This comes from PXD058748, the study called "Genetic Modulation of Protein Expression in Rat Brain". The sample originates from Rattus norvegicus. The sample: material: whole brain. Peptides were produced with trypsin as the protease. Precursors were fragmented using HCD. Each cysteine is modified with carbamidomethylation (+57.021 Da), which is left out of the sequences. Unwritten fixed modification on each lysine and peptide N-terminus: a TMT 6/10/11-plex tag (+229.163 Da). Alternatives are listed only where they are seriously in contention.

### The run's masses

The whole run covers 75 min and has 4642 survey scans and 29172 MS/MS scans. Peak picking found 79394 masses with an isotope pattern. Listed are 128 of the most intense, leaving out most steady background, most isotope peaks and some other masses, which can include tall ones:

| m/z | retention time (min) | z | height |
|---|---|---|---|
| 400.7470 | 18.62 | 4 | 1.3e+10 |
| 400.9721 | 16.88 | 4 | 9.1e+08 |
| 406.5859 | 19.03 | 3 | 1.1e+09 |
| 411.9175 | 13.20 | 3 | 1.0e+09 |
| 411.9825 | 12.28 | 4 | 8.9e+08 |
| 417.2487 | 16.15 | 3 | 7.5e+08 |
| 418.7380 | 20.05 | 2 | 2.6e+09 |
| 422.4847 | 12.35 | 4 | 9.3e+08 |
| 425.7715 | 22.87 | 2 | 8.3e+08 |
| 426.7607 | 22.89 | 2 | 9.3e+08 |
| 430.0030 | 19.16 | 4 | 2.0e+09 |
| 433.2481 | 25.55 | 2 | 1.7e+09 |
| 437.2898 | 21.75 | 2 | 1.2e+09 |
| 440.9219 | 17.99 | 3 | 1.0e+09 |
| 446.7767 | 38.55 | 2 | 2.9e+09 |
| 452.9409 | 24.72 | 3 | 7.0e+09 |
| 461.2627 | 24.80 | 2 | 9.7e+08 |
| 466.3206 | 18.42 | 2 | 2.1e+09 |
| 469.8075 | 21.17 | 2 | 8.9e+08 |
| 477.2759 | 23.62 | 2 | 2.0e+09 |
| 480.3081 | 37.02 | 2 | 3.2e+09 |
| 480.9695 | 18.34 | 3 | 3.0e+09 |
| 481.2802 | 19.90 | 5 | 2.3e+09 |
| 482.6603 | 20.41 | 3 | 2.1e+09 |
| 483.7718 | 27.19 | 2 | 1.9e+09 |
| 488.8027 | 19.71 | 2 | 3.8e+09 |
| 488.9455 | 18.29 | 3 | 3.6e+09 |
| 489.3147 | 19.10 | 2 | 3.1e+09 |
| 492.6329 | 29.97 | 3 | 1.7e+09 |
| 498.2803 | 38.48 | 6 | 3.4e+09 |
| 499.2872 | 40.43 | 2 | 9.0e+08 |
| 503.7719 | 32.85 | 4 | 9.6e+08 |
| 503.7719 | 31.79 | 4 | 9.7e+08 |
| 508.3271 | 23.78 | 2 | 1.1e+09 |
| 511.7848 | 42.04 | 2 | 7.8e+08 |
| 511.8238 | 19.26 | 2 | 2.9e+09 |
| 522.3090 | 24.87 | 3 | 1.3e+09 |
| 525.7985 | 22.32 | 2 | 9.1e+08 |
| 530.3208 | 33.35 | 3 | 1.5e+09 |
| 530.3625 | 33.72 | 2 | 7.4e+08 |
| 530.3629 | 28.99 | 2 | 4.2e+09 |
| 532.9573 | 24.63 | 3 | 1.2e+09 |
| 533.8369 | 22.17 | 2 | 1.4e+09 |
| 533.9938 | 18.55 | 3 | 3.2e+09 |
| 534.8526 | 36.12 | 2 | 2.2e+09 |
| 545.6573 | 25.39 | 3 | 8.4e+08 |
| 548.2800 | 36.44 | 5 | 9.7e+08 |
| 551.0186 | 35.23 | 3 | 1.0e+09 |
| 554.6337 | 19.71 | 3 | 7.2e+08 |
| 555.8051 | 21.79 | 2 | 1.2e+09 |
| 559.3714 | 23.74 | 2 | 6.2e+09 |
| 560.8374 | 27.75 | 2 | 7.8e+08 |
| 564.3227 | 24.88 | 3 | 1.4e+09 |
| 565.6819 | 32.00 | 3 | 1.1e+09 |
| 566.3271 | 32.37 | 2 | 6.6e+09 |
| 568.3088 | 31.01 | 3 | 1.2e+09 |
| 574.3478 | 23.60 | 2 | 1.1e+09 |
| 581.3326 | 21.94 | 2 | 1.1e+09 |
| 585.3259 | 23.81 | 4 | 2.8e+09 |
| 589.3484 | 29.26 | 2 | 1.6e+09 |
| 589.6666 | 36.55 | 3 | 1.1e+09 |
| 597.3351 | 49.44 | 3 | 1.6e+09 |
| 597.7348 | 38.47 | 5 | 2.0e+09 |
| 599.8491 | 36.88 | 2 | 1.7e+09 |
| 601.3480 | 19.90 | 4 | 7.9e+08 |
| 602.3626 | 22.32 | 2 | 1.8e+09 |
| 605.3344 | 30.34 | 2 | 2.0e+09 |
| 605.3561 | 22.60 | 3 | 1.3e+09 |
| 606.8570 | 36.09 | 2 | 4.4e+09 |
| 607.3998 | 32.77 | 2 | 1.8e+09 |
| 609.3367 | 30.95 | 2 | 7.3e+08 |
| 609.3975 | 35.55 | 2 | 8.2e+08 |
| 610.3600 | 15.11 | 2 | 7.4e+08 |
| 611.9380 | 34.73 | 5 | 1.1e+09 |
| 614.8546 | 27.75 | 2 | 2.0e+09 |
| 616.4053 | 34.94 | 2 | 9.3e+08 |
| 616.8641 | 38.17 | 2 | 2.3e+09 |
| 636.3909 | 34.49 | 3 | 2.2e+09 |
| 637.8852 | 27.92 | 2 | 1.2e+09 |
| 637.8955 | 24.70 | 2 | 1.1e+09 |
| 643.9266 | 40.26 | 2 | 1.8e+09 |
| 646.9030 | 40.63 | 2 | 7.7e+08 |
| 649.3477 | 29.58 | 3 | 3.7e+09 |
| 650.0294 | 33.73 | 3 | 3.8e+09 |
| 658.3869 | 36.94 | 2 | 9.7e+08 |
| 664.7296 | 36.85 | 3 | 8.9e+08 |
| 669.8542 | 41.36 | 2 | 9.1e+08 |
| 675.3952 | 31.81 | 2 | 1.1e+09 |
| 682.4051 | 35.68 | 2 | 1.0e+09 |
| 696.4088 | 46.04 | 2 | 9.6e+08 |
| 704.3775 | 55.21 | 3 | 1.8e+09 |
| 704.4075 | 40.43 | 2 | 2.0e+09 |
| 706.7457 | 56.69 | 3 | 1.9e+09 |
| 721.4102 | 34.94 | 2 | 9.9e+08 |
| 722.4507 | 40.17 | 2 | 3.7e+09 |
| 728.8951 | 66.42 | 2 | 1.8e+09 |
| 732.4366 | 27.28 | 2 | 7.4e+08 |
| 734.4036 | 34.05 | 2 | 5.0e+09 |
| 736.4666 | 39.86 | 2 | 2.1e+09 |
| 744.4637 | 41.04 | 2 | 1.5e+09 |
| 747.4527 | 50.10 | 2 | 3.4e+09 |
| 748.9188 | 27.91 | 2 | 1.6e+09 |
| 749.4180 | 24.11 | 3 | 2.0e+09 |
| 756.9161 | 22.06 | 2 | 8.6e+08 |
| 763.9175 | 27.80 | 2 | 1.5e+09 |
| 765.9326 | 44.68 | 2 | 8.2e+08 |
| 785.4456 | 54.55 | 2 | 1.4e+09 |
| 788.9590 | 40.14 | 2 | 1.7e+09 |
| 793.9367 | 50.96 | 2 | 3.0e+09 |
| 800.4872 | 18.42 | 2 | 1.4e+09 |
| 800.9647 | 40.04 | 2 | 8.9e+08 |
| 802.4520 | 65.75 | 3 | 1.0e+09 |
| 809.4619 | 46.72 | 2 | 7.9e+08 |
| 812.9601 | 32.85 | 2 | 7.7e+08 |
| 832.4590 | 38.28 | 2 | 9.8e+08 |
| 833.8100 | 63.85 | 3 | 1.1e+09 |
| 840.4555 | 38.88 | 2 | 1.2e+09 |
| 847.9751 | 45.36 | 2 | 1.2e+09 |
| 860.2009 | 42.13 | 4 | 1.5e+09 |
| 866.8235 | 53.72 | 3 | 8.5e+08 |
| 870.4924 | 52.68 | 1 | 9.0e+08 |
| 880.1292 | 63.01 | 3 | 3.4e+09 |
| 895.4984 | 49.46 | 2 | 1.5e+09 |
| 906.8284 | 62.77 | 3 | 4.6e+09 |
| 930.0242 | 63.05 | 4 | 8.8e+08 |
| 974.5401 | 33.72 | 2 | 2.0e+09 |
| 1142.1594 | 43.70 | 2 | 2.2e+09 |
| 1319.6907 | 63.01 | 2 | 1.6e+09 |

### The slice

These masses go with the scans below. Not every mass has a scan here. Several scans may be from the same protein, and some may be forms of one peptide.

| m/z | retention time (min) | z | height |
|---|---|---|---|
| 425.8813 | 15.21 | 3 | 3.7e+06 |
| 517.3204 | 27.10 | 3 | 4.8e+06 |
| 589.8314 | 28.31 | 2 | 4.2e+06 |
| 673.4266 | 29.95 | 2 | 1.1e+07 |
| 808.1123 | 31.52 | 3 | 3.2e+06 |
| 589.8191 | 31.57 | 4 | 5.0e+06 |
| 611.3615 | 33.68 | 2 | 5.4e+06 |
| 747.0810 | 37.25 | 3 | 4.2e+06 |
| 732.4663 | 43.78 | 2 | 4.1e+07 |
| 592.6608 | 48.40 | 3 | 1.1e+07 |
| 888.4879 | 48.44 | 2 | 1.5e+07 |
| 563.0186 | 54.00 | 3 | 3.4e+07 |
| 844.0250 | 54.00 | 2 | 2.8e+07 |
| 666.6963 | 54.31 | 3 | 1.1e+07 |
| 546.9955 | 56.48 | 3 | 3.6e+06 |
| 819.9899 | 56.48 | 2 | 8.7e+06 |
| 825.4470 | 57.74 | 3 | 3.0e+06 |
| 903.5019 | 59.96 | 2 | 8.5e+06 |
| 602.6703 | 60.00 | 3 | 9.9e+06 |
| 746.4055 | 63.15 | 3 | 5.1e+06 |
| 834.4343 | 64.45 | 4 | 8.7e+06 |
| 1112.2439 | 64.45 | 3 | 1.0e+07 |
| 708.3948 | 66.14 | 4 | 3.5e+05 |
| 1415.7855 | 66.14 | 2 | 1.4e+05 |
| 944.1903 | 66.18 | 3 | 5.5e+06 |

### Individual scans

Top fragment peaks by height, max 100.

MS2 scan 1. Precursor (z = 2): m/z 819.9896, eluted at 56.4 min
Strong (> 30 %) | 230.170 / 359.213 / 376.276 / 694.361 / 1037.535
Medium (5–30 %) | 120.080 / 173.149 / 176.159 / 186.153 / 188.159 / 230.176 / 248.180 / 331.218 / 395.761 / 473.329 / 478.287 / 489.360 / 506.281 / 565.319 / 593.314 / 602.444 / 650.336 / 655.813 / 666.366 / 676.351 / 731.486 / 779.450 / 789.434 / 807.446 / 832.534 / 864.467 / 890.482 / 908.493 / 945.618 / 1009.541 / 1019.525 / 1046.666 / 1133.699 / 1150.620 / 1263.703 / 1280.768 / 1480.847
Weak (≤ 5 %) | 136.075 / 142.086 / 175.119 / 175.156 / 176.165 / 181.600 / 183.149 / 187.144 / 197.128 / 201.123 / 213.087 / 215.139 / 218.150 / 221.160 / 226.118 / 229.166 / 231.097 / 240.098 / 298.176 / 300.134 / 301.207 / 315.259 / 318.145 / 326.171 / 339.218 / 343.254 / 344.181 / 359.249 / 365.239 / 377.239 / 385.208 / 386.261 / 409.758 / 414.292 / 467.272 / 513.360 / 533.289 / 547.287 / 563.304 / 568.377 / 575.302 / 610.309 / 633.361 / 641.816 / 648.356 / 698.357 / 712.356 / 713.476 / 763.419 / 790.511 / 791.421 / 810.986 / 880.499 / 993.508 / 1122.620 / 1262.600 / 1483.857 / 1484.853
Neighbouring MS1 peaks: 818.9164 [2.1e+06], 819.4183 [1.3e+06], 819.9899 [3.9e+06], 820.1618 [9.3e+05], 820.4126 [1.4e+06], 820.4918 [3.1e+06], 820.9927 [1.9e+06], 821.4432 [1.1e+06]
Marked peaks:
y1	376.28
y2	489.36
y3	602.44
y4	731.49
y5	832.53
y6	945.62
y7	1046.67
y8	1133.70
y9	1280.77
b1	359.21
b2	506.28
b3	593.31
b4	694.36
b5	807.45
b6	908.49
b7	1037.54
b8	1150.62
b9	1263.70
y1-NH3	359.25
y4-H2O	713.48
b3-H2O	575.30
b4-H2O	676.35
b5-H2O	789.43
b6-H2O	890.48
b7-H2O	1019.53
a1	331.22
a2	478.29
a3	565.32
a4	666.37
a5	779.45
a6	880.50
a7	1009.54
a8	1122.62
precursor-H2O^2+	810.99
internal TL-CO	187.14
internal TL-H2O	197.13
internal TE-H2O	213.09
internal TL	215.14
internal TE	231.10
internal LTE-H2O	326.17
internal LTE	344.18
immonium F	120.08
cleaved tag	230.17
Likeliest peptide: EFSTLTELLK
Confidence: confident
From: Zinc finger ZZ-type and EF-hand domain containing 1 (Zzef1, D3ZG78)

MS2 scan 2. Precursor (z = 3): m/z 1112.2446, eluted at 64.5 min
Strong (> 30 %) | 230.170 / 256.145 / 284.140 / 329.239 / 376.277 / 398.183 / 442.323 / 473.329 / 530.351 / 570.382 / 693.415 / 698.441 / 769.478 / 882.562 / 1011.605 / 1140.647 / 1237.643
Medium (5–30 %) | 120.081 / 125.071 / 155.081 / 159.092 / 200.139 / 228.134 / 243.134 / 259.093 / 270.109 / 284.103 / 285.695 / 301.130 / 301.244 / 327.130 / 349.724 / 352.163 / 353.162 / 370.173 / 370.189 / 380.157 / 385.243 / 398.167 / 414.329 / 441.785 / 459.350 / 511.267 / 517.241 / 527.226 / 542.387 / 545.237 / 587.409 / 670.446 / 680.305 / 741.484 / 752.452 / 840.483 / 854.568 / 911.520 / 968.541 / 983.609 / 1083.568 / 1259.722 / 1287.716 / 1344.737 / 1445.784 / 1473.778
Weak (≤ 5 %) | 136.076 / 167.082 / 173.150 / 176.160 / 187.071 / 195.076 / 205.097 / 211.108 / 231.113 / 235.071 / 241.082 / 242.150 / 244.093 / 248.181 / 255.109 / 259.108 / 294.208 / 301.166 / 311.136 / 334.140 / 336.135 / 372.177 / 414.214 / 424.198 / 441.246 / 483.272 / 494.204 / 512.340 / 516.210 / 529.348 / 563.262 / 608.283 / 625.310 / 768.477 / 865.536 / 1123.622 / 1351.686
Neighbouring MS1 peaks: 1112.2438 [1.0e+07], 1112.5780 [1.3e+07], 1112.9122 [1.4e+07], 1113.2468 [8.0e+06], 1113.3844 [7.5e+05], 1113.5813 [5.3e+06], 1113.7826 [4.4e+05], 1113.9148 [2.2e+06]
Marked peaks:
y1	376.28
y2	473.33
y3	530.35
y4	693.42
y5	840.48
y6	911.52
y7	968.54
y8	1083.57
y10	1237.64
y11	1351.69
b1	329.24
b2	442.32
b3	570.38
b4	698.44
b5	769.48
b6	882.56
b7	1011.61
b8	1140.65
b9	1287.72
b10	1344.74
b11	1473.78
y3-H2O	512.34
b5-NH3	752.45
b6-NH3	865.54
b8-NH3	1123.62
a1	301.24
a2	414.33
a3	542.39
a4	670.45
a5	741.48
a6	854.57
a7	983.61
a9	1259.72
a11	1445.78
internal PG	155.08
internal GE	187.07
internal NL-CO	200.14
internal FG	205.10
internal NL	228.13
internal EE-H2O	241.08
internal LQ	242.15
internal LE	243.13
internal DGA	244.09
internal PW-CO	256.15
internal EE	259.09
internal PGD	270.11
internal PW	284.14
internal WN	301.13
internal PGDG	327.13
internal EFG	334.14
internal LEE	372.18
internal PGDGA	398.17
internal PWN	398.18
internal WNL	414.21
internal LQQA	441.25
internal PWNL	511.27
internal EPWN	527.23
internal PGDGAF	545.24
internal PWNLN	625.31
immonium F	120.08
immonium Y	136.08
immonium W	159.09
cleaved tag	230.17
Likeliest peptide: VLQQALEEFGEPWNLNPGDGAFYGPK
Confidence: confident
From: Threonine--tRNA ligase, mitochondrial (Tars2, Q68FW7)

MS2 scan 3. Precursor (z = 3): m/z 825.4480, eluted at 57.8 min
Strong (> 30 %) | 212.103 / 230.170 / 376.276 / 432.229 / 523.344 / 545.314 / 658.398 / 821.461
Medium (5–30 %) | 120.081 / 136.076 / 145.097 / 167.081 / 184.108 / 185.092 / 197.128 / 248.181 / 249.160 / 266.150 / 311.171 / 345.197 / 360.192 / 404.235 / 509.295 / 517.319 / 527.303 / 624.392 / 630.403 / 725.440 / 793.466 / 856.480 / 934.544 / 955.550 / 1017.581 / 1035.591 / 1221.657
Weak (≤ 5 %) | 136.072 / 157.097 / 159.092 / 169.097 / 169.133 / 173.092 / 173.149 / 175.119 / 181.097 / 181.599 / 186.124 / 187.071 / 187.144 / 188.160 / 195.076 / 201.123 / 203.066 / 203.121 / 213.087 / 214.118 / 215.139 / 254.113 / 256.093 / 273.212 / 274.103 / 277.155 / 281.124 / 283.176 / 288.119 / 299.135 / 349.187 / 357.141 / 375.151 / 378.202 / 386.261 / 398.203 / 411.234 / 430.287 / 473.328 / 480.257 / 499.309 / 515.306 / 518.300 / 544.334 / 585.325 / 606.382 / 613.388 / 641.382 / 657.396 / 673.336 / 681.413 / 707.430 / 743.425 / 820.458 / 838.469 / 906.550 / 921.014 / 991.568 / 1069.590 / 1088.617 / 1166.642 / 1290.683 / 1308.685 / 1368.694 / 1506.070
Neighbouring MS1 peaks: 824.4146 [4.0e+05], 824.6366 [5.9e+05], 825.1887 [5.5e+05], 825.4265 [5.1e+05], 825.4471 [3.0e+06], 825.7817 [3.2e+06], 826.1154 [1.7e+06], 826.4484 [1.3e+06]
Marked peaks:
y1	376.28
y2	523.34
y3	624.39
y4	725.44
y5	856.48
y6	955.55
y7	1069.59
y8	1166.64
y10	1368.69
b1	345.20
b2	432.23
b3	545.31
b4	658.40
b5	821.46
b6	934.54
b7	1035.59
b9	1221.66
b10	1308.69
y3-H2O	606.38
y4-H2O	707.43
y5-H2O	838.47
b3-H2O	527.30
b7-H2O	1017.58
b8-H2O	1088.62
b10-H2O	1290.68
a2	404.24
a3	517.32
a4	630.40
a5	793.47
a6	906.55
internal TA-CO	145.10
internal SP-CO	157.10
internal SP-H2O	167.08
internal TA	173.09
internal PN-CO	184.11
internal SP	185.09
internal NV-CO	186.12
internal AD	187.07
internal LT-CO	187.14
internal LT-H2O	197.13
internal SI	201.12
internal DS	203.07
internal PN	212.10
internal NV	214.12
internal LT	215.14
internal IY-CO	249.16
internal ADS-H2O	256.09
internal ADS	274.10
internal IY	277.16
internal SPN-H2O	281.12
internal TAD	288.12
internal SPN	299.14
internal PNV	311.17
internal YLT-H2O	360.19
internal TADS	375.15
internal YLT	378.20
internal SPNV	398.20
immonium F	120.08
immonium Y	136.08
cleaved tag	230.17
Likeliest peptide: DSIIYLTADSPNVMTTFK
Confidence: confident
From: tRNA methyltransferase 10 homolog C (Trmt10c, Q5U2R4)

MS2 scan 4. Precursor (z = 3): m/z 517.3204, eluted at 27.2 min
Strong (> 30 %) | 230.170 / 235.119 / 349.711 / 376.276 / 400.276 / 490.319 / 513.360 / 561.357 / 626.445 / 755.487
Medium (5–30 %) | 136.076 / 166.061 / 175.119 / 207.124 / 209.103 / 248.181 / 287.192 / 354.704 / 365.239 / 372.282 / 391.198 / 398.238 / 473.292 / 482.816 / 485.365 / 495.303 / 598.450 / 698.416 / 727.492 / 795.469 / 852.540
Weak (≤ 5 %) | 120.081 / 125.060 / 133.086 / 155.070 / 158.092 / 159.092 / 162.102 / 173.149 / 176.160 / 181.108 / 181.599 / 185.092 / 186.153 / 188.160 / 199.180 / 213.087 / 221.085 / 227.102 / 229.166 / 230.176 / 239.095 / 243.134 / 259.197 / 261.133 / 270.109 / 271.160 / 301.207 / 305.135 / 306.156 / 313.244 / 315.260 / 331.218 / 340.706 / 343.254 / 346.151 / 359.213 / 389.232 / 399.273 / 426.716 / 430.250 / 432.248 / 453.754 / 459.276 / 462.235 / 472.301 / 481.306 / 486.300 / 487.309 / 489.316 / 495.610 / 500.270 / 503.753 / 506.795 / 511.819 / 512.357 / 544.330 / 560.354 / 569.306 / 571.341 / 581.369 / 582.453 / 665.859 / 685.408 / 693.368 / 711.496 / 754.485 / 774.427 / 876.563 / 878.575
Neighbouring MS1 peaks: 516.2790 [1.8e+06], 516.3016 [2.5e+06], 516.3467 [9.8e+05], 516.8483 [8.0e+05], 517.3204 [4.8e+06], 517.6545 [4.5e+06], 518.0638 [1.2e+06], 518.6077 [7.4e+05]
Marked peaks:
y1	376.28
y2	490.32
y3	561.36
y4	698.42
y4^2+	349.71
y5	795.47
y5^2+	398.24
b1	287.19
b2	400.28
b3	513.36
b4	626.45
b5	755.49
b6	852.54
b7^2+	495.30
y2-NH3	473.29
y3-NH3	544.33
y6-H2O^2+	453.75
b7-H2O^2+	486.30
a1	259.20
a2	372.28
a3	485.37
a4	598.45
a5	727.49
internal HA-CO	181.11
internal PH-CO	207.12
internal HA	209.10
internal EP	227.10
internal PH	235.12
internal LE	243.13
internal PHA	306.16
cleaved tag	230.17
Likeliest peptide: GLLLEPHANK
Confidence: confident
From: Phospholipid-transporting ATPase ABCA3 (Abca3, A0A0G2K1Q8)

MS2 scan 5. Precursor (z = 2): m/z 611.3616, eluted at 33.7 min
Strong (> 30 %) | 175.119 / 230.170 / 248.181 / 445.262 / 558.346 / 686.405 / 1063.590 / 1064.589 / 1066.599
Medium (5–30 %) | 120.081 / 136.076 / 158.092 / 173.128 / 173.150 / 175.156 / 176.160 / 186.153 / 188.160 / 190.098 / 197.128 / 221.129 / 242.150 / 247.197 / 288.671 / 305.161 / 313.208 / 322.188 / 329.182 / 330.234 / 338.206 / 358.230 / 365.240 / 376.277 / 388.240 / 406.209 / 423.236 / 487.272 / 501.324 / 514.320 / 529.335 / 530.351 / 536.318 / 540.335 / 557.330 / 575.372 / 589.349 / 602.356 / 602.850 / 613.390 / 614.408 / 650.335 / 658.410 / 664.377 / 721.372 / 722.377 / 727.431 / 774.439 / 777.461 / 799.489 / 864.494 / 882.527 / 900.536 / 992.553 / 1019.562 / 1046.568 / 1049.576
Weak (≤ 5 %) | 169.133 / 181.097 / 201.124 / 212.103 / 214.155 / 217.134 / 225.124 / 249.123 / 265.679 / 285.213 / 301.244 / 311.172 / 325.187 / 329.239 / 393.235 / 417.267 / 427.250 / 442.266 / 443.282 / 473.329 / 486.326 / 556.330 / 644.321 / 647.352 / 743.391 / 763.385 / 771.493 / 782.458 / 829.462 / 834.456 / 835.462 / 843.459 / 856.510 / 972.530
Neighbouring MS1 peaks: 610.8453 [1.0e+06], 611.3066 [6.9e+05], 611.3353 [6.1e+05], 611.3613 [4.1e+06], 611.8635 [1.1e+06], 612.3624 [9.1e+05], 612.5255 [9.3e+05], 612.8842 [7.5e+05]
Marked peaks:
y1	175.12
y2	322.19
y3	423.24
y4	536.32
y5	664.38
y6	777.46
y7	864.49
b1	358.23
b2	445.26
b3	558.35
b4	686.41
b5	799.49
b6	900.54
y1-NH3	158.09
y2-NH3	305.16
y3-NH3	406.21
y5-NH3	647.35
b2-H2O	427.25
b3-H2O	540.34
b5-NH3	782.46
b6-H2O	882.53
a1	330.23
a2	417.27
a3	530.35
a4	658.41
a5	771.49
precursor-H2O^2+	602.36
precursor-NH3^2+	602.85
internal SLQ-H2O	311.17
internal SLQ	329.18
internal SLQL	442.27
immonium F	120.08
cleaved tag	230.17
Likeliest peptide: QSLQLTFR
Confidence: confident
From: Zinc finger ZZ-type and EF-hand domain containing 1 (Zzef1, D3ZG78)

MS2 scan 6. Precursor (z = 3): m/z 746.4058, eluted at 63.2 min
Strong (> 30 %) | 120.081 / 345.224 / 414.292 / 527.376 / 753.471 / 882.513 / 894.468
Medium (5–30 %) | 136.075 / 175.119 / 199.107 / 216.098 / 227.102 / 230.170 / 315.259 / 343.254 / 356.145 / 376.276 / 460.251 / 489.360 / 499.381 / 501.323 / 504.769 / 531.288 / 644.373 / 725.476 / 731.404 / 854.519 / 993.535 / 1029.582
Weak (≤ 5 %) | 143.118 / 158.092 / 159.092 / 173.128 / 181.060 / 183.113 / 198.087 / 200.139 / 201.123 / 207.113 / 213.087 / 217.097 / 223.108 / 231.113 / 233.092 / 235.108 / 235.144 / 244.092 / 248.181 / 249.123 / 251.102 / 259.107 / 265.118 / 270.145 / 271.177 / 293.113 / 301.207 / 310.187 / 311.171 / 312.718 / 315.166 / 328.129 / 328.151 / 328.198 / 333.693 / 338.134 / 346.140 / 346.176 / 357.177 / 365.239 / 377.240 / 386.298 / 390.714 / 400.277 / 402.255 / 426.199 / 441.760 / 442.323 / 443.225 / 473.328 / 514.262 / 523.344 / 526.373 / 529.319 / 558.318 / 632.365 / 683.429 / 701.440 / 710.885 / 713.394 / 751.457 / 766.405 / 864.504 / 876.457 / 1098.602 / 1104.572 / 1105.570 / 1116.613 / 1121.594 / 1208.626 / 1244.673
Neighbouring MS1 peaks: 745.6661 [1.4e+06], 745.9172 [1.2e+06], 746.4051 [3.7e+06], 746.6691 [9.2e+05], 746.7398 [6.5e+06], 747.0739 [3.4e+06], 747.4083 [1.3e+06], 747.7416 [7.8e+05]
Marked peaks:
y1	175.12
y3	345.22
y4	460.25
y5	531.29
y6	644.37
y7	731.40
y8	894.47
y9	993.54
y10	1121.59
y11	1208.63
b1	343.25
b2	414.29
b3	527.38
b5	753.47
b6	882.51
b7	1029.58
b8	1116.61
b9	1244.67
y1-NH3	158.09
y2-NH3	271.18
y3-NH3	328.20
y4-NH3	443.23
y5-NH3	514.26
y7-H2O	713.39
y8-H2O	876.46
y10-NH3	1104.57
b6-H2O	864.50
b8-H2O	1098.60
a1	315.26
a2	386.30
a3	499.38
a5	725.48
a6	854.52
internal SL-CO	173.13
internal SL-H2O	183.11
internal SQ-H2O	198.09
internal PE-CO	199.11
internal SL	201.12
internal FS-CO	207.11
internal SQ	216.10
internal FS-H2O	217.10
internal YS-CO	223.11
internal PE	227.10
internal YS-H2O	233.09
internal FS	235.11
internal ADG	244.09
internal YS	251.10
internal SQV	315.17
internal PEE-H2O	338.13
internal PEE	356.15
internal LADG	357.18
immonium F	120.08
immonium Y	136.08
cleaved tag	230.17
y10-NH3 isotope	1105.57
Likeliest peptide: IALPEEFSQVYSLADGIR
Confidence: confident
From: Zinc finger ZZ-type and EF-hand domain containing 1 (Zzef1, D3ZG78)

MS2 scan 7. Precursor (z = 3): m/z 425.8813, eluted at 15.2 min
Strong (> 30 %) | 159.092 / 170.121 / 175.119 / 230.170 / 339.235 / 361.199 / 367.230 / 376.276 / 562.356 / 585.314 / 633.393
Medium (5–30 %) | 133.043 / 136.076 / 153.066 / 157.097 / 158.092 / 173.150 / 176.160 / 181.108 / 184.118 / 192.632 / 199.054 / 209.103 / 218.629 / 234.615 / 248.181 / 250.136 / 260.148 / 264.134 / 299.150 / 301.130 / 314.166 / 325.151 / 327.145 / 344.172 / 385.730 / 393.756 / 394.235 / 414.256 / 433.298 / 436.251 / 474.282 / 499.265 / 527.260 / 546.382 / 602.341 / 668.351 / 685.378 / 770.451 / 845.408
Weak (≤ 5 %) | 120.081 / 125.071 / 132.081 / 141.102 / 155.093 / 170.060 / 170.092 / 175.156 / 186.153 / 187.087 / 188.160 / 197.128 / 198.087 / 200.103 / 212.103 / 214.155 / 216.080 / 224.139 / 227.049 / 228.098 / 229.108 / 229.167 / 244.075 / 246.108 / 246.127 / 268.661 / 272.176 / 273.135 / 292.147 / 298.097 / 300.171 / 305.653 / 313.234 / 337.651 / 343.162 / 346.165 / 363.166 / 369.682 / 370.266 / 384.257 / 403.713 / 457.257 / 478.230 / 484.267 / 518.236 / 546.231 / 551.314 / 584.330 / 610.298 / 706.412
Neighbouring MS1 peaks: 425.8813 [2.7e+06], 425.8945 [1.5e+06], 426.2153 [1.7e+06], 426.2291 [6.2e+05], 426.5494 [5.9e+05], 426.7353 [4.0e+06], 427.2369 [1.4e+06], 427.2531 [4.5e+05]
Marked peaks:
y1	175.12
y2	361.20
y3	474.28
y4	602.34
b1	367.23
b1^2+	184.12
b2	527.26
b2^2+	264.13
b3^2+	337.65
y1-NH3	158.09
y2-NH3	344.17
y3-NH3	457.26
y4-H2O	584.33
y4-NH3	585.31
y5-CH4SO	685.38
y6-CH4SO	845.41
b3-CH4SO	610.30
a1	339.24
a2	499.27
immonium C(cam)	133.04
immonium W	159.09
cleaved tag	230.17
Likeliest peptide: HCM(+15.99)QLWR
Confidence: confident
From: UDP-N-acetylglucosamine--peptide N-acetylglucosaminyltransferase 110 kDa subunit (Ogt, P56558)

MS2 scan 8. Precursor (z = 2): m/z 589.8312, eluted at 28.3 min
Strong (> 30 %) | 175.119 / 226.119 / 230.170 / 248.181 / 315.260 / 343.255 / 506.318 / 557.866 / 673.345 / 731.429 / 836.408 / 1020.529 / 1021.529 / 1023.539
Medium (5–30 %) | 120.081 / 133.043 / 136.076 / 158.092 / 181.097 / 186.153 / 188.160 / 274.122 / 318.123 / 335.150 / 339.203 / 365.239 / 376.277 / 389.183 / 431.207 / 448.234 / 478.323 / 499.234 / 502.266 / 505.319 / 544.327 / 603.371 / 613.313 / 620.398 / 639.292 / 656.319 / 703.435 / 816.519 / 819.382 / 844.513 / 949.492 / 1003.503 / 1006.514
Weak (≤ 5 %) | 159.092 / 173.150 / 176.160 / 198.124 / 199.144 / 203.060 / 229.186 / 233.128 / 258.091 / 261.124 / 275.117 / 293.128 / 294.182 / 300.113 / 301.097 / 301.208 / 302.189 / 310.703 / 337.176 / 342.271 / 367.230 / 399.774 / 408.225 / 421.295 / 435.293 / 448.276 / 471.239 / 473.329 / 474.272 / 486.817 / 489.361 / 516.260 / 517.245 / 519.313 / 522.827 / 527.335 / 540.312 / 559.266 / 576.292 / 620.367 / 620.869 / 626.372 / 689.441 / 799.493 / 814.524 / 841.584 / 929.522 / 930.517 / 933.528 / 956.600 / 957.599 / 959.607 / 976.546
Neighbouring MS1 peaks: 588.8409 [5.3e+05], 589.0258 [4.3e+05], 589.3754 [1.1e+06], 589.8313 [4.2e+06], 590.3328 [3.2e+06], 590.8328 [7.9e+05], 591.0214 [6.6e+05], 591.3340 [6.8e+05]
Marked peaks:
y1	175.12
y2	335.15
y3	448.23
y4	576.29
y5	673.35
y5^2+	337.18
y6	836.41
b1	343.26
b2	506.32
b3	603.37
b4	731.43
b5	844.51
y1-NH3	158.09
y2-NH3	318.12
y3-NH3	431.21
y4-NH3	559.27
y5-NH3	656.32
y6-NH3	819.38
a1	315.26
a2	478.32
a4	703.44
a5	816.52
internal PQ-CO	198.12
internal PQ	226.12
internal YP-CO	233.13
internal YP	261.12
internal IC	274.12
internal PQI	339.20
internal YPQ	389.18
internal PQIC	499.23
internal YPQI	502.27
immonium C(cam)	133.04
immonium Y	136.08
cleaved tag	230.17
Likeliest peptide: LYPQICR
Confidence: confident
From: EGF-like repeat and discoidin I-like domain-containing protein 3 (Edil3, A6I4M7)

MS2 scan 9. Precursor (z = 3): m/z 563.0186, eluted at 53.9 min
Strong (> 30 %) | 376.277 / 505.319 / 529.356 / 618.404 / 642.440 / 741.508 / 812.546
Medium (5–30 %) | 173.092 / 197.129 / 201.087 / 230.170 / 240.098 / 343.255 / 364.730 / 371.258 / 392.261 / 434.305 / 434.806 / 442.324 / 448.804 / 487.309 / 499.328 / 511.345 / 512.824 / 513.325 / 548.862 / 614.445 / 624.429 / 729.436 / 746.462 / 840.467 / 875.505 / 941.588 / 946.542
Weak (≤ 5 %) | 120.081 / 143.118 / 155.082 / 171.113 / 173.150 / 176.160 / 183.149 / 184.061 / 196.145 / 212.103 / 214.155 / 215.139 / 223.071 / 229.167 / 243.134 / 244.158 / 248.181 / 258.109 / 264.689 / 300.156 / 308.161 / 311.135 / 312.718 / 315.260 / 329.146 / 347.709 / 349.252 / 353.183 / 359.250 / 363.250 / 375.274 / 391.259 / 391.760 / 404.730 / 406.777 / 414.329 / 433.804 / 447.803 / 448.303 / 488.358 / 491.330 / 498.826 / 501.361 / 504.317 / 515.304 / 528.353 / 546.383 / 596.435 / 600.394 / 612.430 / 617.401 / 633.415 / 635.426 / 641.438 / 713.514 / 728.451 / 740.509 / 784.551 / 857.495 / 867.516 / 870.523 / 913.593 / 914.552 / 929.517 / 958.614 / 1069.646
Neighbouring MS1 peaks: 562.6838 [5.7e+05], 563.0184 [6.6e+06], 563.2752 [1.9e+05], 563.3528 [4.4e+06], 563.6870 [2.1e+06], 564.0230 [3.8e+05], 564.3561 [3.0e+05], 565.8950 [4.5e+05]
Marked peaks:
y1	376.28
y2	505.32
y3	618.40
y4	746.46
y5	875.51
y6	946.54
b1	343.26
b2	442.32
b3	529.36
b4	642.44
b5	741.51
b6	812.55
b7	941.59
b8	1069.65
y1-NH3	359.25
y2-H2O	487.31
y2-H2O^2+	244.16
y3-H2O	600.39
y4-H2O	728.45
y4-NH3	729.44
y4-H2O^2+	364.73
y5-H2O	857.50
y6-NH3	929.52
b3-H2O	511.35
b4-H2O	624.43
a1	315.26
a2	414.33
a3	501.36
a4	614.45
a5	713.51
a6	784.55
a7	913.59
internal VA-CO	143.12
internal VA	171.11
internal AE-CO	173.09
internal AE	201.09
internal LE-CO	215.14
internal EQ-H2O	240.10
internal LE	243.13
internal EQ	258.11
internal VAE	300.16
internal AEQ-H2O	311.14
internal AEQ	329.15
cleaved tag	230.17
Likeliest peptide: LVSIVAEQLEK
Confidence: confident
From: UDP-N-acetylglucosamine--peptide N-acetylglucosaminyltransferase 110 kDa subunit (Ogt, P56558)

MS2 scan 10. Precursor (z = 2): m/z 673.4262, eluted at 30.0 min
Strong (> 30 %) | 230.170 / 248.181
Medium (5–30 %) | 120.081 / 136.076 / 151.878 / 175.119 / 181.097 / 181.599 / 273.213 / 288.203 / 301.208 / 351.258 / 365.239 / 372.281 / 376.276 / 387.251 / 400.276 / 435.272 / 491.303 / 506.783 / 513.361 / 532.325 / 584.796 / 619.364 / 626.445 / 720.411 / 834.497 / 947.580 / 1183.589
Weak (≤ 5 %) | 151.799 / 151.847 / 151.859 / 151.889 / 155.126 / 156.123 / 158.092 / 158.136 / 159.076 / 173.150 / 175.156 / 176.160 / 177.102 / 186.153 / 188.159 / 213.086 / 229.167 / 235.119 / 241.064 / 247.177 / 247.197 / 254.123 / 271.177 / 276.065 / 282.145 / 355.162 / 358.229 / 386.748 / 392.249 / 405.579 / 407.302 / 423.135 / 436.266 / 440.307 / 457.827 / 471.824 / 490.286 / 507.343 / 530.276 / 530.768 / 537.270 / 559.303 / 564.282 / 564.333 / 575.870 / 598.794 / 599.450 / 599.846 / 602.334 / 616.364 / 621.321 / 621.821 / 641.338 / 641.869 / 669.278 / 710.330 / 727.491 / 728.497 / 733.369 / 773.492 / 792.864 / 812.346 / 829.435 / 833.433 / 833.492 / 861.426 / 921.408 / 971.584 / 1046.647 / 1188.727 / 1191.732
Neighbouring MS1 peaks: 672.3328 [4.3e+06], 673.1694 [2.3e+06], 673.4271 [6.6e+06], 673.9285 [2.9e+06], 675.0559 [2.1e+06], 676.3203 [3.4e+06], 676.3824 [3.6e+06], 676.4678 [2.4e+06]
Marked peaks:
y1	376.28
y2	491.30
y3	619.36
y4	720.41
y5	833.49
b1	301.21
b2	400.28
b3	513.36
b4	626.45
b5	727.49
y3-NH3	602.33
a1	273.21
a2	372.28
cleaved tag	230.17
Likeliest peptide: AVLLTQDK
Confidence: confident
From: THUMP domain containing 3 (Thumpd3, A0A8I6A2Z6)

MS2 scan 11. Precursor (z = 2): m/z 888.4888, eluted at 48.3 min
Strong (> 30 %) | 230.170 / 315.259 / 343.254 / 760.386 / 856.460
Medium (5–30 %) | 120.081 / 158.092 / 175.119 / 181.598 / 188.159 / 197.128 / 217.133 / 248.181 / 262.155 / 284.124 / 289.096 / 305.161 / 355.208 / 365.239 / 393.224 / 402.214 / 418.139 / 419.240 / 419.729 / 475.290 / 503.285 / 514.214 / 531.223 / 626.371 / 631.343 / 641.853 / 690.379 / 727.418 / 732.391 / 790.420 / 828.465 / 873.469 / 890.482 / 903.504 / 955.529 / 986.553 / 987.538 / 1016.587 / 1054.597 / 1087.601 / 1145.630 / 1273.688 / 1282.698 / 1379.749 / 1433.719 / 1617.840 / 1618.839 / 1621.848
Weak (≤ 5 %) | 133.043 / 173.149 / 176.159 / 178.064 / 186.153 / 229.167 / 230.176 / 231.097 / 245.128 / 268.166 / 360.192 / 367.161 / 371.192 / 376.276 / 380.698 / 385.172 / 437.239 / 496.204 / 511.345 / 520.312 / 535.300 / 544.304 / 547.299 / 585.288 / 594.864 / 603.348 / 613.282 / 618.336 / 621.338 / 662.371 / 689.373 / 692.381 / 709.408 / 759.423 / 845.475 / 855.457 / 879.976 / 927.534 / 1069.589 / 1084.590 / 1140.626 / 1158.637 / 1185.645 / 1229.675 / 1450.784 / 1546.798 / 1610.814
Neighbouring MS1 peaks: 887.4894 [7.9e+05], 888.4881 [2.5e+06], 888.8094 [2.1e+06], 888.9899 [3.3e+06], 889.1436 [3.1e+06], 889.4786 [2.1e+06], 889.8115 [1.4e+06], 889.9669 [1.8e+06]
Marked peaks:
y1	175.12
y3	419.24
y4	547.30
y5	618.34
y6	689.37
y7	790.42
y8	903.50
y9	1016.59
y10	1145.63
y11	1273.69
y12	1433.72
b1	343.25
b2	503.29
b3	631.34
b4	760.39
b5	873.47
b6	986.55
b7	1087.60
b8	1158.64
b9	1229.68
y1-NH3	158.09
y2-NH3	305.16
y3-NH3	402.21
b5-H2O	855.46
b7-H2O	1069.59
b8-H2O	1140.63
a1	315.26
a2	475.29
a3	603.35
a4	732.39
a5	845.48
precursor-NH3^2+	879.98
internal PF-CO	217.13
internal PF	245.13
internal CQ	289.10
internal QEI	371.19
internal CQE	418.14
internal CQEI	531.22
immonium F	120.08
immonium C(cam)	133.04
cleaved tag	230.17
Likeliest peptide: ICQEIITAAQPFR
Confidence: confident
From: Threonine--tRNA ligase, mitochondrial (Tars2, Q68FW7)

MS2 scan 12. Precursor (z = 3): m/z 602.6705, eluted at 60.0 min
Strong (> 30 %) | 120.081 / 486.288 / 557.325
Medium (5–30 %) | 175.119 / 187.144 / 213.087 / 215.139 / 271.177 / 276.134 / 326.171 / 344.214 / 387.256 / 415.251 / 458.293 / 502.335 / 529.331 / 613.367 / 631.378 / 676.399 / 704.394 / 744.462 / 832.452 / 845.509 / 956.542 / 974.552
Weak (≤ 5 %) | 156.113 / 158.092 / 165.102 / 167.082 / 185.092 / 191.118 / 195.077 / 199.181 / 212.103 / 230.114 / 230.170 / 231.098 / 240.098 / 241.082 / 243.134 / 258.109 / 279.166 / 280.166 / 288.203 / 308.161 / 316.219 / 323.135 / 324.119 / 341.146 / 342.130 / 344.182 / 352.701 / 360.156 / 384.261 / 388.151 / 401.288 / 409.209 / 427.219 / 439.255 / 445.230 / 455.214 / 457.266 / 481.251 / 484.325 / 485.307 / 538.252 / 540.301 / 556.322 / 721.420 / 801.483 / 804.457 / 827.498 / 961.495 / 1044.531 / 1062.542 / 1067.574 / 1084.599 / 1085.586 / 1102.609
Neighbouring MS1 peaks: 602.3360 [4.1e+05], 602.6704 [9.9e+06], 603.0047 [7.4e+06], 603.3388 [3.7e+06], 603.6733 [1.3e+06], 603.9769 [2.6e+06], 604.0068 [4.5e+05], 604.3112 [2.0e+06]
Marked peaks:
y1	175.12
y2	288.20
y3	401.29
y4	502.34
y5	631.38
y6	744.46
y7	845.51
y8	974.55
y9	1102.61
b1	344.21
b2	415.25
b3	486.29
b4	557.33
b5	704.39
b6	832.45
b7	961.50
b8	1062.54
y1-NH3	158.09
y2-NH3	271.18
y3-NH3	384.26
y4-H2O	484.33
y4-NH3	485.31
y5-H2O	613.37
y7-H2O	827.50
y8-H2O	956.54
y9-H2O	1084.60
y9-NH3	1085.59
b4-NH3	540.30
b8-H2O	1044.53
a1	316.22
a2	387.26
a3	458.29
a4	529.33
a5	676.40
a6	804.46
internal TL-CO	187.14
internal ET-H2O	213.09
internal TL	215.14
internal QE-CO	230.11
internal ET	231.10
internal QE-H2O	240.10
internal LE	243.13
internal QE	258.11
internal FQ	276.13
internal ETL-H2O	326.17
internal ETL	344.18
internal TLET	445.23
internal LETL	457.27
immonium F	120.08
cleaved tag	230.17
Likeliest peptide: NAAAFQETLETLIR
Confidence: confident
From: Glypican 5 (Gpc5, A0ABK0LRH5)

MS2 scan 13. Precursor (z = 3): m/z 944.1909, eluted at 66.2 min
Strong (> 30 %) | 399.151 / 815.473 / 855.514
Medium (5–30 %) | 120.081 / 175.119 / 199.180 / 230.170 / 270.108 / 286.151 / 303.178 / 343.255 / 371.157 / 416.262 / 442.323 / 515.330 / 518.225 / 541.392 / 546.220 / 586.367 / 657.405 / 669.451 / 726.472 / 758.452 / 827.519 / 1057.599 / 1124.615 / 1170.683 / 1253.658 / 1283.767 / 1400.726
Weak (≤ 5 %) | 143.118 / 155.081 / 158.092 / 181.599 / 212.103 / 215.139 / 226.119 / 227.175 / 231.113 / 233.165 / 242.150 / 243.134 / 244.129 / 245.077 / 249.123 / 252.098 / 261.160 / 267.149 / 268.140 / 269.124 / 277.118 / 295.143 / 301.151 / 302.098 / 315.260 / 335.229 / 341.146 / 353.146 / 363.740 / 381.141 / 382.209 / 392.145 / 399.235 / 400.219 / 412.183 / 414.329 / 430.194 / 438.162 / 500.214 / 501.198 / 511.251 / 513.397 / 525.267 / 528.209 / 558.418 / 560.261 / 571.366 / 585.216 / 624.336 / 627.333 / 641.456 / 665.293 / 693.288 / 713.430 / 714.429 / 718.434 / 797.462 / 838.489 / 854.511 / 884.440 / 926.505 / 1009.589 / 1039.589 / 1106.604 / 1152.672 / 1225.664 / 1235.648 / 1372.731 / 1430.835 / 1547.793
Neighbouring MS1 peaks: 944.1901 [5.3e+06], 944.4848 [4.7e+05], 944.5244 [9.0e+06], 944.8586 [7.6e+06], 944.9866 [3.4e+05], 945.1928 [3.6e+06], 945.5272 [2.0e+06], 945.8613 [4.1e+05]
Marked peaks:
y1	175.12
y2	303.18
y3	416.26
y4	515.33
y5	586.37
y6	657.41
y7	758.45
y8	815.47
y10	1057.60
y11	1170.68
y12	1283.77
y13	1430.84
b1	343.26
b2	442.32
b3	541.39
b4	669.45
b5	726.47
b6	855.51
b8	1009.59
b9	1124.62
b10	1253.66
b11	1400.73
b12	1547.79
y1-NH3	158.09
y2-NH3	286.15
y3-NH3	399.24
y8-H2O	797.46
y9-H2O	926.51
y10-H2O	1039.59
y11-H2O	1152.67
b6-NH3	838.49
b9-H2O	1106.60
b10-H2O	1235.65
a1	315.26
a2	414.33
a3	513.40
a4	641.46
a6	827.52
a10	1225.66
a11	1372.73
internal PG	155.08
internal II-CO	199.18
internal LE-CO	215.14
internal TAA-H2O	226.12
internal II	227.18
internal FI-CO	233.17
internal LQ	242.15
internal LE	243.13
internal TAA	244.13
internal DE	245.08
internal EF-CO	249.12
internal FI	261.16
internal FF-CO	267.15
internal PGD	270.11
internal EF	277.12
internal FF	295.14
internal GTAA	301.15
internal GDE	302.10
internal GEPG	341.15
internal DEF	392.15
internal EPGD	399.15
internal QGEP	412.18
internal PGDEF	546.22
internal PGDEFF	693.29
immonium F	120.08
cleaved tag	230.17
Likeliest peptide: IVVQGEPGDEFFIILEGTAAVLQR
Confidence: confident
From: cAMP-dependent protein kinase type I-alpha regulatory subunit (Prkar1a, P09456)

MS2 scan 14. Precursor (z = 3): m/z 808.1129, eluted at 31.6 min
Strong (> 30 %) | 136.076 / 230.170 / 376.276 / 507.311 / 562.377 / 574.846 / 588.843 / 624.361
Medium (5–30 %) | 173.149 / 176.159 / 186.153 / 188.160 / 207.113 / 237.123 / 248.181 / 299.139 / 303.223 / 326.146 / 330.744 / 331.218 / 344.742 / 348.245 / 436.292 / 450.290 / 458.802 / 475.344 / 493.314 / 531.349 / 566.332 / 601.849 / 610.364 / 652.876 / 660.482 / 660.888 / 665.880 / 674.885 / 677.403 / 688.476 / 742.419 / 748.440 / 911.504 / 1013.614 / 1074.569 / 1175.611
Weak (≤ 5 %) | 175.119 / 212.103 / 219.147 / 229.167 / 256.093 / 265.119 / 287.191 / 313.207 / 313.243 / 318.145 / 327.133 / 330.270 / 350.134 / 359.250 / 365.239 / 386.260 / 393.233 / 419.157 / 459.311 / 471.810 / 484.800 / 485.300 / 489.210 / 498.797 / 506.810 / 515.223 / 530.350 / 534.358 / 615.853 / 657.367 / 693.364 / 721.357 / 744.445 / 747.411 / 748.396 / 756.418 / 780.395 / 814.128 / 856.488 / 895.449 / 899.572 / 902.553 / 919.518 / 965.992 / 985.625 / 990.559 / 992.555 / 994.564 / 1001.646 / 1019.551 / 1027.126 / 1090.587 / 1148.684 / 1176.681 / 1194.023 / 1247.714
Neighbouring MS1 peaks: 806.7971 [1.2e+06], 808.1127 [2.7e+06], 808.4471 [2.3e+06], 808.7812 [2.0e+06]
Marked peaks:
y1	376.28
y2	475.34
y3	562.38
y4	677.40
y5	748.44
y6	911.50
y7	1074.57
y8	1175.61
b1	331.22
b2	688.48
b2^2+	344.74
b4	899.57
b4^2+	450.29
b5	1013.61
b5^2+	507.31
b6	1176.68
b6^2+	588.84
b7	1247.71
b7^2+	624.36
b8^2+	674.89
b9^2+	756.42
y1-NH3	359.25
b5-NH3^2+	498.80
b7-NH3^2+	615.85
b8-H2O^2+	665.88
b9-H2O^2+	747.41
b13-NH3^2+	965.99
a1	303.22
a2	660.48
a5	985.63
a6	1148.68
internal PN	212.10
internal TY-CO	237.12
internal TY	265.12
internal YY-CO	299.14
internal PNN	326.15
internal YY	327.13
internal YAD	350.13
internal PNNY	489.21
immonium Y	136.08
cleaved tag	230.17
Likeliest peptide: TKPNNYATYYADSVK
Confidence: confident
From: RCG21094 (rCG_21094, A6KDJ2)

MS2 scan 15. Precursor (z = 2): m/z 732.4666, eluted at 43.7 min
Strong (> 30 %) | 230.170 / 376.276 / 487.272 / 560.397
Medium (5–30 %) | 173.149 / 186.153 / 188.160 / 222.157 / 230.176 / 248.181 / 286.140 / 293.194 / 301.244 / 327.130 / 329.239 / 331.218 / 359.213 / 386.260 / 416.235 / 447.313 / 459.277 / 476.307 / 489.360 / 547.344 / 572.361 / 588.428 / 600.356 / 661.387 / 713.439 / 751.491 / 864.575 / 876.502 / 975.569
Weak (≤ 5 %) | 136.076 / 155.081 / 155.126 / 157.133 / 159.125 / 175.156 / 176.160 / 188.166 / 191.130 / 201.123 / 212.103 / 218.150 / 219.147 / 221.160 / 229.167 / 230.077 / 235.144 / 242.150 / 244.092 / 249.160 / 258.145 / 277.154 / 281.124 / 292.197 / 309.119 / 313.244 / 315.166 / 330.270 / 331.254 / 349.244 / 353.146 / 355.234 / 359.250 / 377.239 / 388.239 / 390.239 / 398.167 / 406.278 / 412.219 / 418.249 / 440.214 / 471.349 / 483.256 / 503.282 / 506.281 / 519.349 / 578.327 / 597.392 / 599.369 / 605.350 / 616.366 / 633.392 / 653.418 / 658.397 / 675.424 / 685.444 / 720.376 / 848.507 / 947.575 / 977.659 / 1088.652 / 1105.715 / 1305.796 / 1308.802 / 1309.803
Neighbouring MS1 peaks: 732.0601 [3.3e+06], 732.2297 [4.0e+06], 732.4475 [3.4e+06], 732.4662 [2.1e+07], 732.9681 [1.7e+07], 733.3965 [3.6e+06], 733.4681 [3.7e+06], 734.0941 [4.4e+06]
Marked peaks:
y1	376.28
y2	489.36
y3	588.43
y4	751.49
y5	864.58
y6	977.66
y8	1105.72
b1	359.21
b2	416.24
b3	487.27
b4	600.36
b5	713.44
b6	876.50
b7	975.57
b8	1088.65
y1-NH3	359.25
y2-H2O	471.35
a1	331.22
a2	388.24
a3	459.28
a4	572.36
a5	685.44
a6	848.51
a7	947.58
internal GAI	242.15
internal GAII	355.23
internal IIY	390.24
immonium Y	136.08
cleaved tag	230.17
Likeliest peptide: EGAIIYVIK
Confidence: confident
From: Abl interactor 1 (Abi1, Q9QZM5)

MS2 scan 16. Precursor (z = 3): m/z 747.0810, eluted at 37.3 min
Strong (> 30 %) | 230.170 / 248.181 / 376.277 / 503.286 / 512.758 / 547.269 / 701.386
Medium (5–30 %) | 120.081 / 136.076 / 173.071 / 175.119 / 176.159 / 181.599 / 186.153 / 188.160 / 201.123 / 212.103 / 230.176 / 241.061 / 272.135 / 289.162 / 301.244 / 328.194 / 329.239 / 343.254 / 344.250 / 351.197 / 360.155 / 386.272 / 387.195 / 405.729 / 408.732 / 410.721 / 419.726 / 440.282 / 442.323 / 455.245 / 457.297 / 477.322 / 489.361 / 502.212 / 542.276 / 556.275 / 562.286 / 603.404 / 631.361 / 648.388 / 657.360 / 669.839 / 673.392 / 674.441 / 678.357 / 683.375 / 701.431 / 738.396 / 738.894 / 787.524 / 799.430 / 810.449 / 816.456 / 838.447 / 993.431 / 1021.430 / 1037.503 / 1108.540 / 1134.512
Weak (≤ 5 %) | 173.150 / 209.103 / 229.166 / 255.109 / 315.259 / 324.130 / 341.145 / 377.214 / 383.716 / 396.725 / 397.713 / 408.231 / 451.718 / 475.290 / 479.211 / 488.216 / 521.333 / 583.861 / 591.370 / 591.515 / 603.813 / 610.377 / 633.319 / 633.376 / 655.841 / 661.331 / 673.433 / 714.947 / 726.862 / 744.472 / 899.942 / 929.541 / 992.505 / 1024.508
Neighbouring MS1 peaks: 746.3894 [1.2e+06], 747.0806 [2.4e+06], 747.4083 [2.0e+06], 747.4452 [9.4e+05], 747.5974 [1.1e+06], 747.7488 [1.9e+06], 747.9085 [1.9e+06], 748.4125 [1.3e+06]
Marked peaks:
y1	376.28
y2	489.36
y3	603.40
y4	674.44
y5	787.52
b1	343.25
b2	503.29
b4	701.39
b5	838.45
b5^2+	419.73
b6^2+	455.25
b7	1024.51
b7^2+	512.76
b8^2+	556.28
b10^2+	669.84
b11^2+	726.86
b4-H2O	683.38
b5-H2O^2+	410.72
b8-H2O^2+	547.27
b9-H2O^2+	603.81
b10-NH3^2+	661.33
a1	315.26
a2	475.29
a4	673.39
a5	810.45
internal HAD	324.13
cleaved tag	230.17
Likeliest peptide: LCPTHADSLNNLANIK
Confidence: confident
From: UDP-N-acetylglucosamine--peptide N-acetylglucosaminyltransferase 110 kDa subunit (Ogt, P56558)

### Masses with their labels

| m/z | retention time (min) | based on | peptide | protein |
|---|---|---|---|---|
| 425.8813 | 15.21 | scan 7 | HCM(+15.99)QLWR | Ogt |
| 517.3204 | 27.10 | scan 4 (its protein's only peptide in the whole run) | GLLLEPHANK | Abca3 (rests on one peptide) |
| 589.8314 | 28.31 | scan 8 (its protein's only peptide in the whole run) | LYPQICR | Edil3 (rests on one peptide) |
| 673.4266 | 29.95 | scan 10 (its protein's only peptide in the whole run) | AVLLTQDK | Thumpd3 (rests on one peptide) |
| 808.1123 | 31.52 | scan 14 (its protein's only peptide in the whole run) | TKPNNYATYYADSVK | RCG21094 (A6KDJ2) (rests on one peptide) |
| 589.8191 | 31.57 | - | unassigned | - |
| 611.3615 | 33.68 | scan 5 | QSLQLTFR | Zzef1 |
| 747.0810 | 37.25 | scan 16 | LCPTHADSLNNLANIK | Ogt |
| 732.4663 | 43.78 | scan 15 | EGAIIYVIK | Abi1 |
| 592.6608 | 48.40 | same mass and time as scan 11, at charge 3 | ICQEIITAAQPFR | Tars2 |
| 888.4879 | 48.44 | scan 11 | ICQEIITAAQPFR | Tars2 |
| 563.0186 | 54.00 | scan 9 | LVSIVAEQLEK | Ogt |
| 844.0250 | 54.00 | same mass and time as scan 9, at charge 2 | LVSIVAEQLEK | Ogt |
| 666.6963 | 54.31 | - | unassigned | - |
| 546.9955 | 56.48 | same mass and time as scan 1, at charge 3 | EFSTLTELLK | Zzef1 |
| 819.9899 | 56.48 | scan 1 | EFSTLTELLK | Zzef1 |
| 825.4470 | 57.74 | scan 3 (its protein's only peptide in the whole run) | DSIIYLTADSPNVMTTFK | Trmt10c (rests on one peptide) |
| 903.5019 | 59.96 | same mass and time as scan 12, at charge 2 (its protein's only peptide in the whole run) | NAAAFQETLETLIR | Gpc5 (rests on one peptide) |
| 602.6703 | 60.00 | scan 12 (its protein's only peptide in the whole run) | NAAAFQETLETLIR | Gpc5 (rests on one peptide) |
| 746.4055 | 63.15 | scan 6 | IALPEEFSQVYSLADGIR | Zzef1 |
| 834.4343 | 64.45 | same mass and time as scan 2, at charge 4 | VLQQALEEFGEPWNLNPGDGAFYGPK | Tars2 |
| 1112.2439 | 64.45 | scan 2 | VLQQALEEFGEPWNLNPGDGAFYGPK | Tars2 |
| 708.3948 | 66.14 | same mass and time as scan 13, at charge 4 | IVVQGEPGDEFFIILEGTAAVLQR | Prkar1a |
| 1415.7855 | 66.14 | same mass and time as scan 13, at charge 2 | IVVQGEPGDEFFIILEGTAAVLQR | Prkar1a |
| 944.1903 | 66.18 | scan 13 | IVVQGEPGDEFFIILEGTAAVLQR | Prkar1a |

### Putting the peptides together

- Scans 1, 5 and 6: 3 peptides of Zinc finger ZZ-type and EF-hand domain containing 1 (Zzef1, D3ZG78). These scans cover residues 891-898, 1057-1066 and 1365-1382 of its 2965 residues.
- Scans 2 and 11: 2 peptides of Threonine--tRNA ligase, mitochondrial (Tars2, Q68FW7). These scans cover residues 189-201 and 519-544 of its 723 residues.
- Scans 7, 9 and 16: 3 peptides of UDP-N-acetylglucosamine--peptide N-acetylglucosaminyltransferase 110 kDa subunit (Ogt, P56558). These scans cover residues 33-39, 312-327 and 479-489 of its 1036 residues.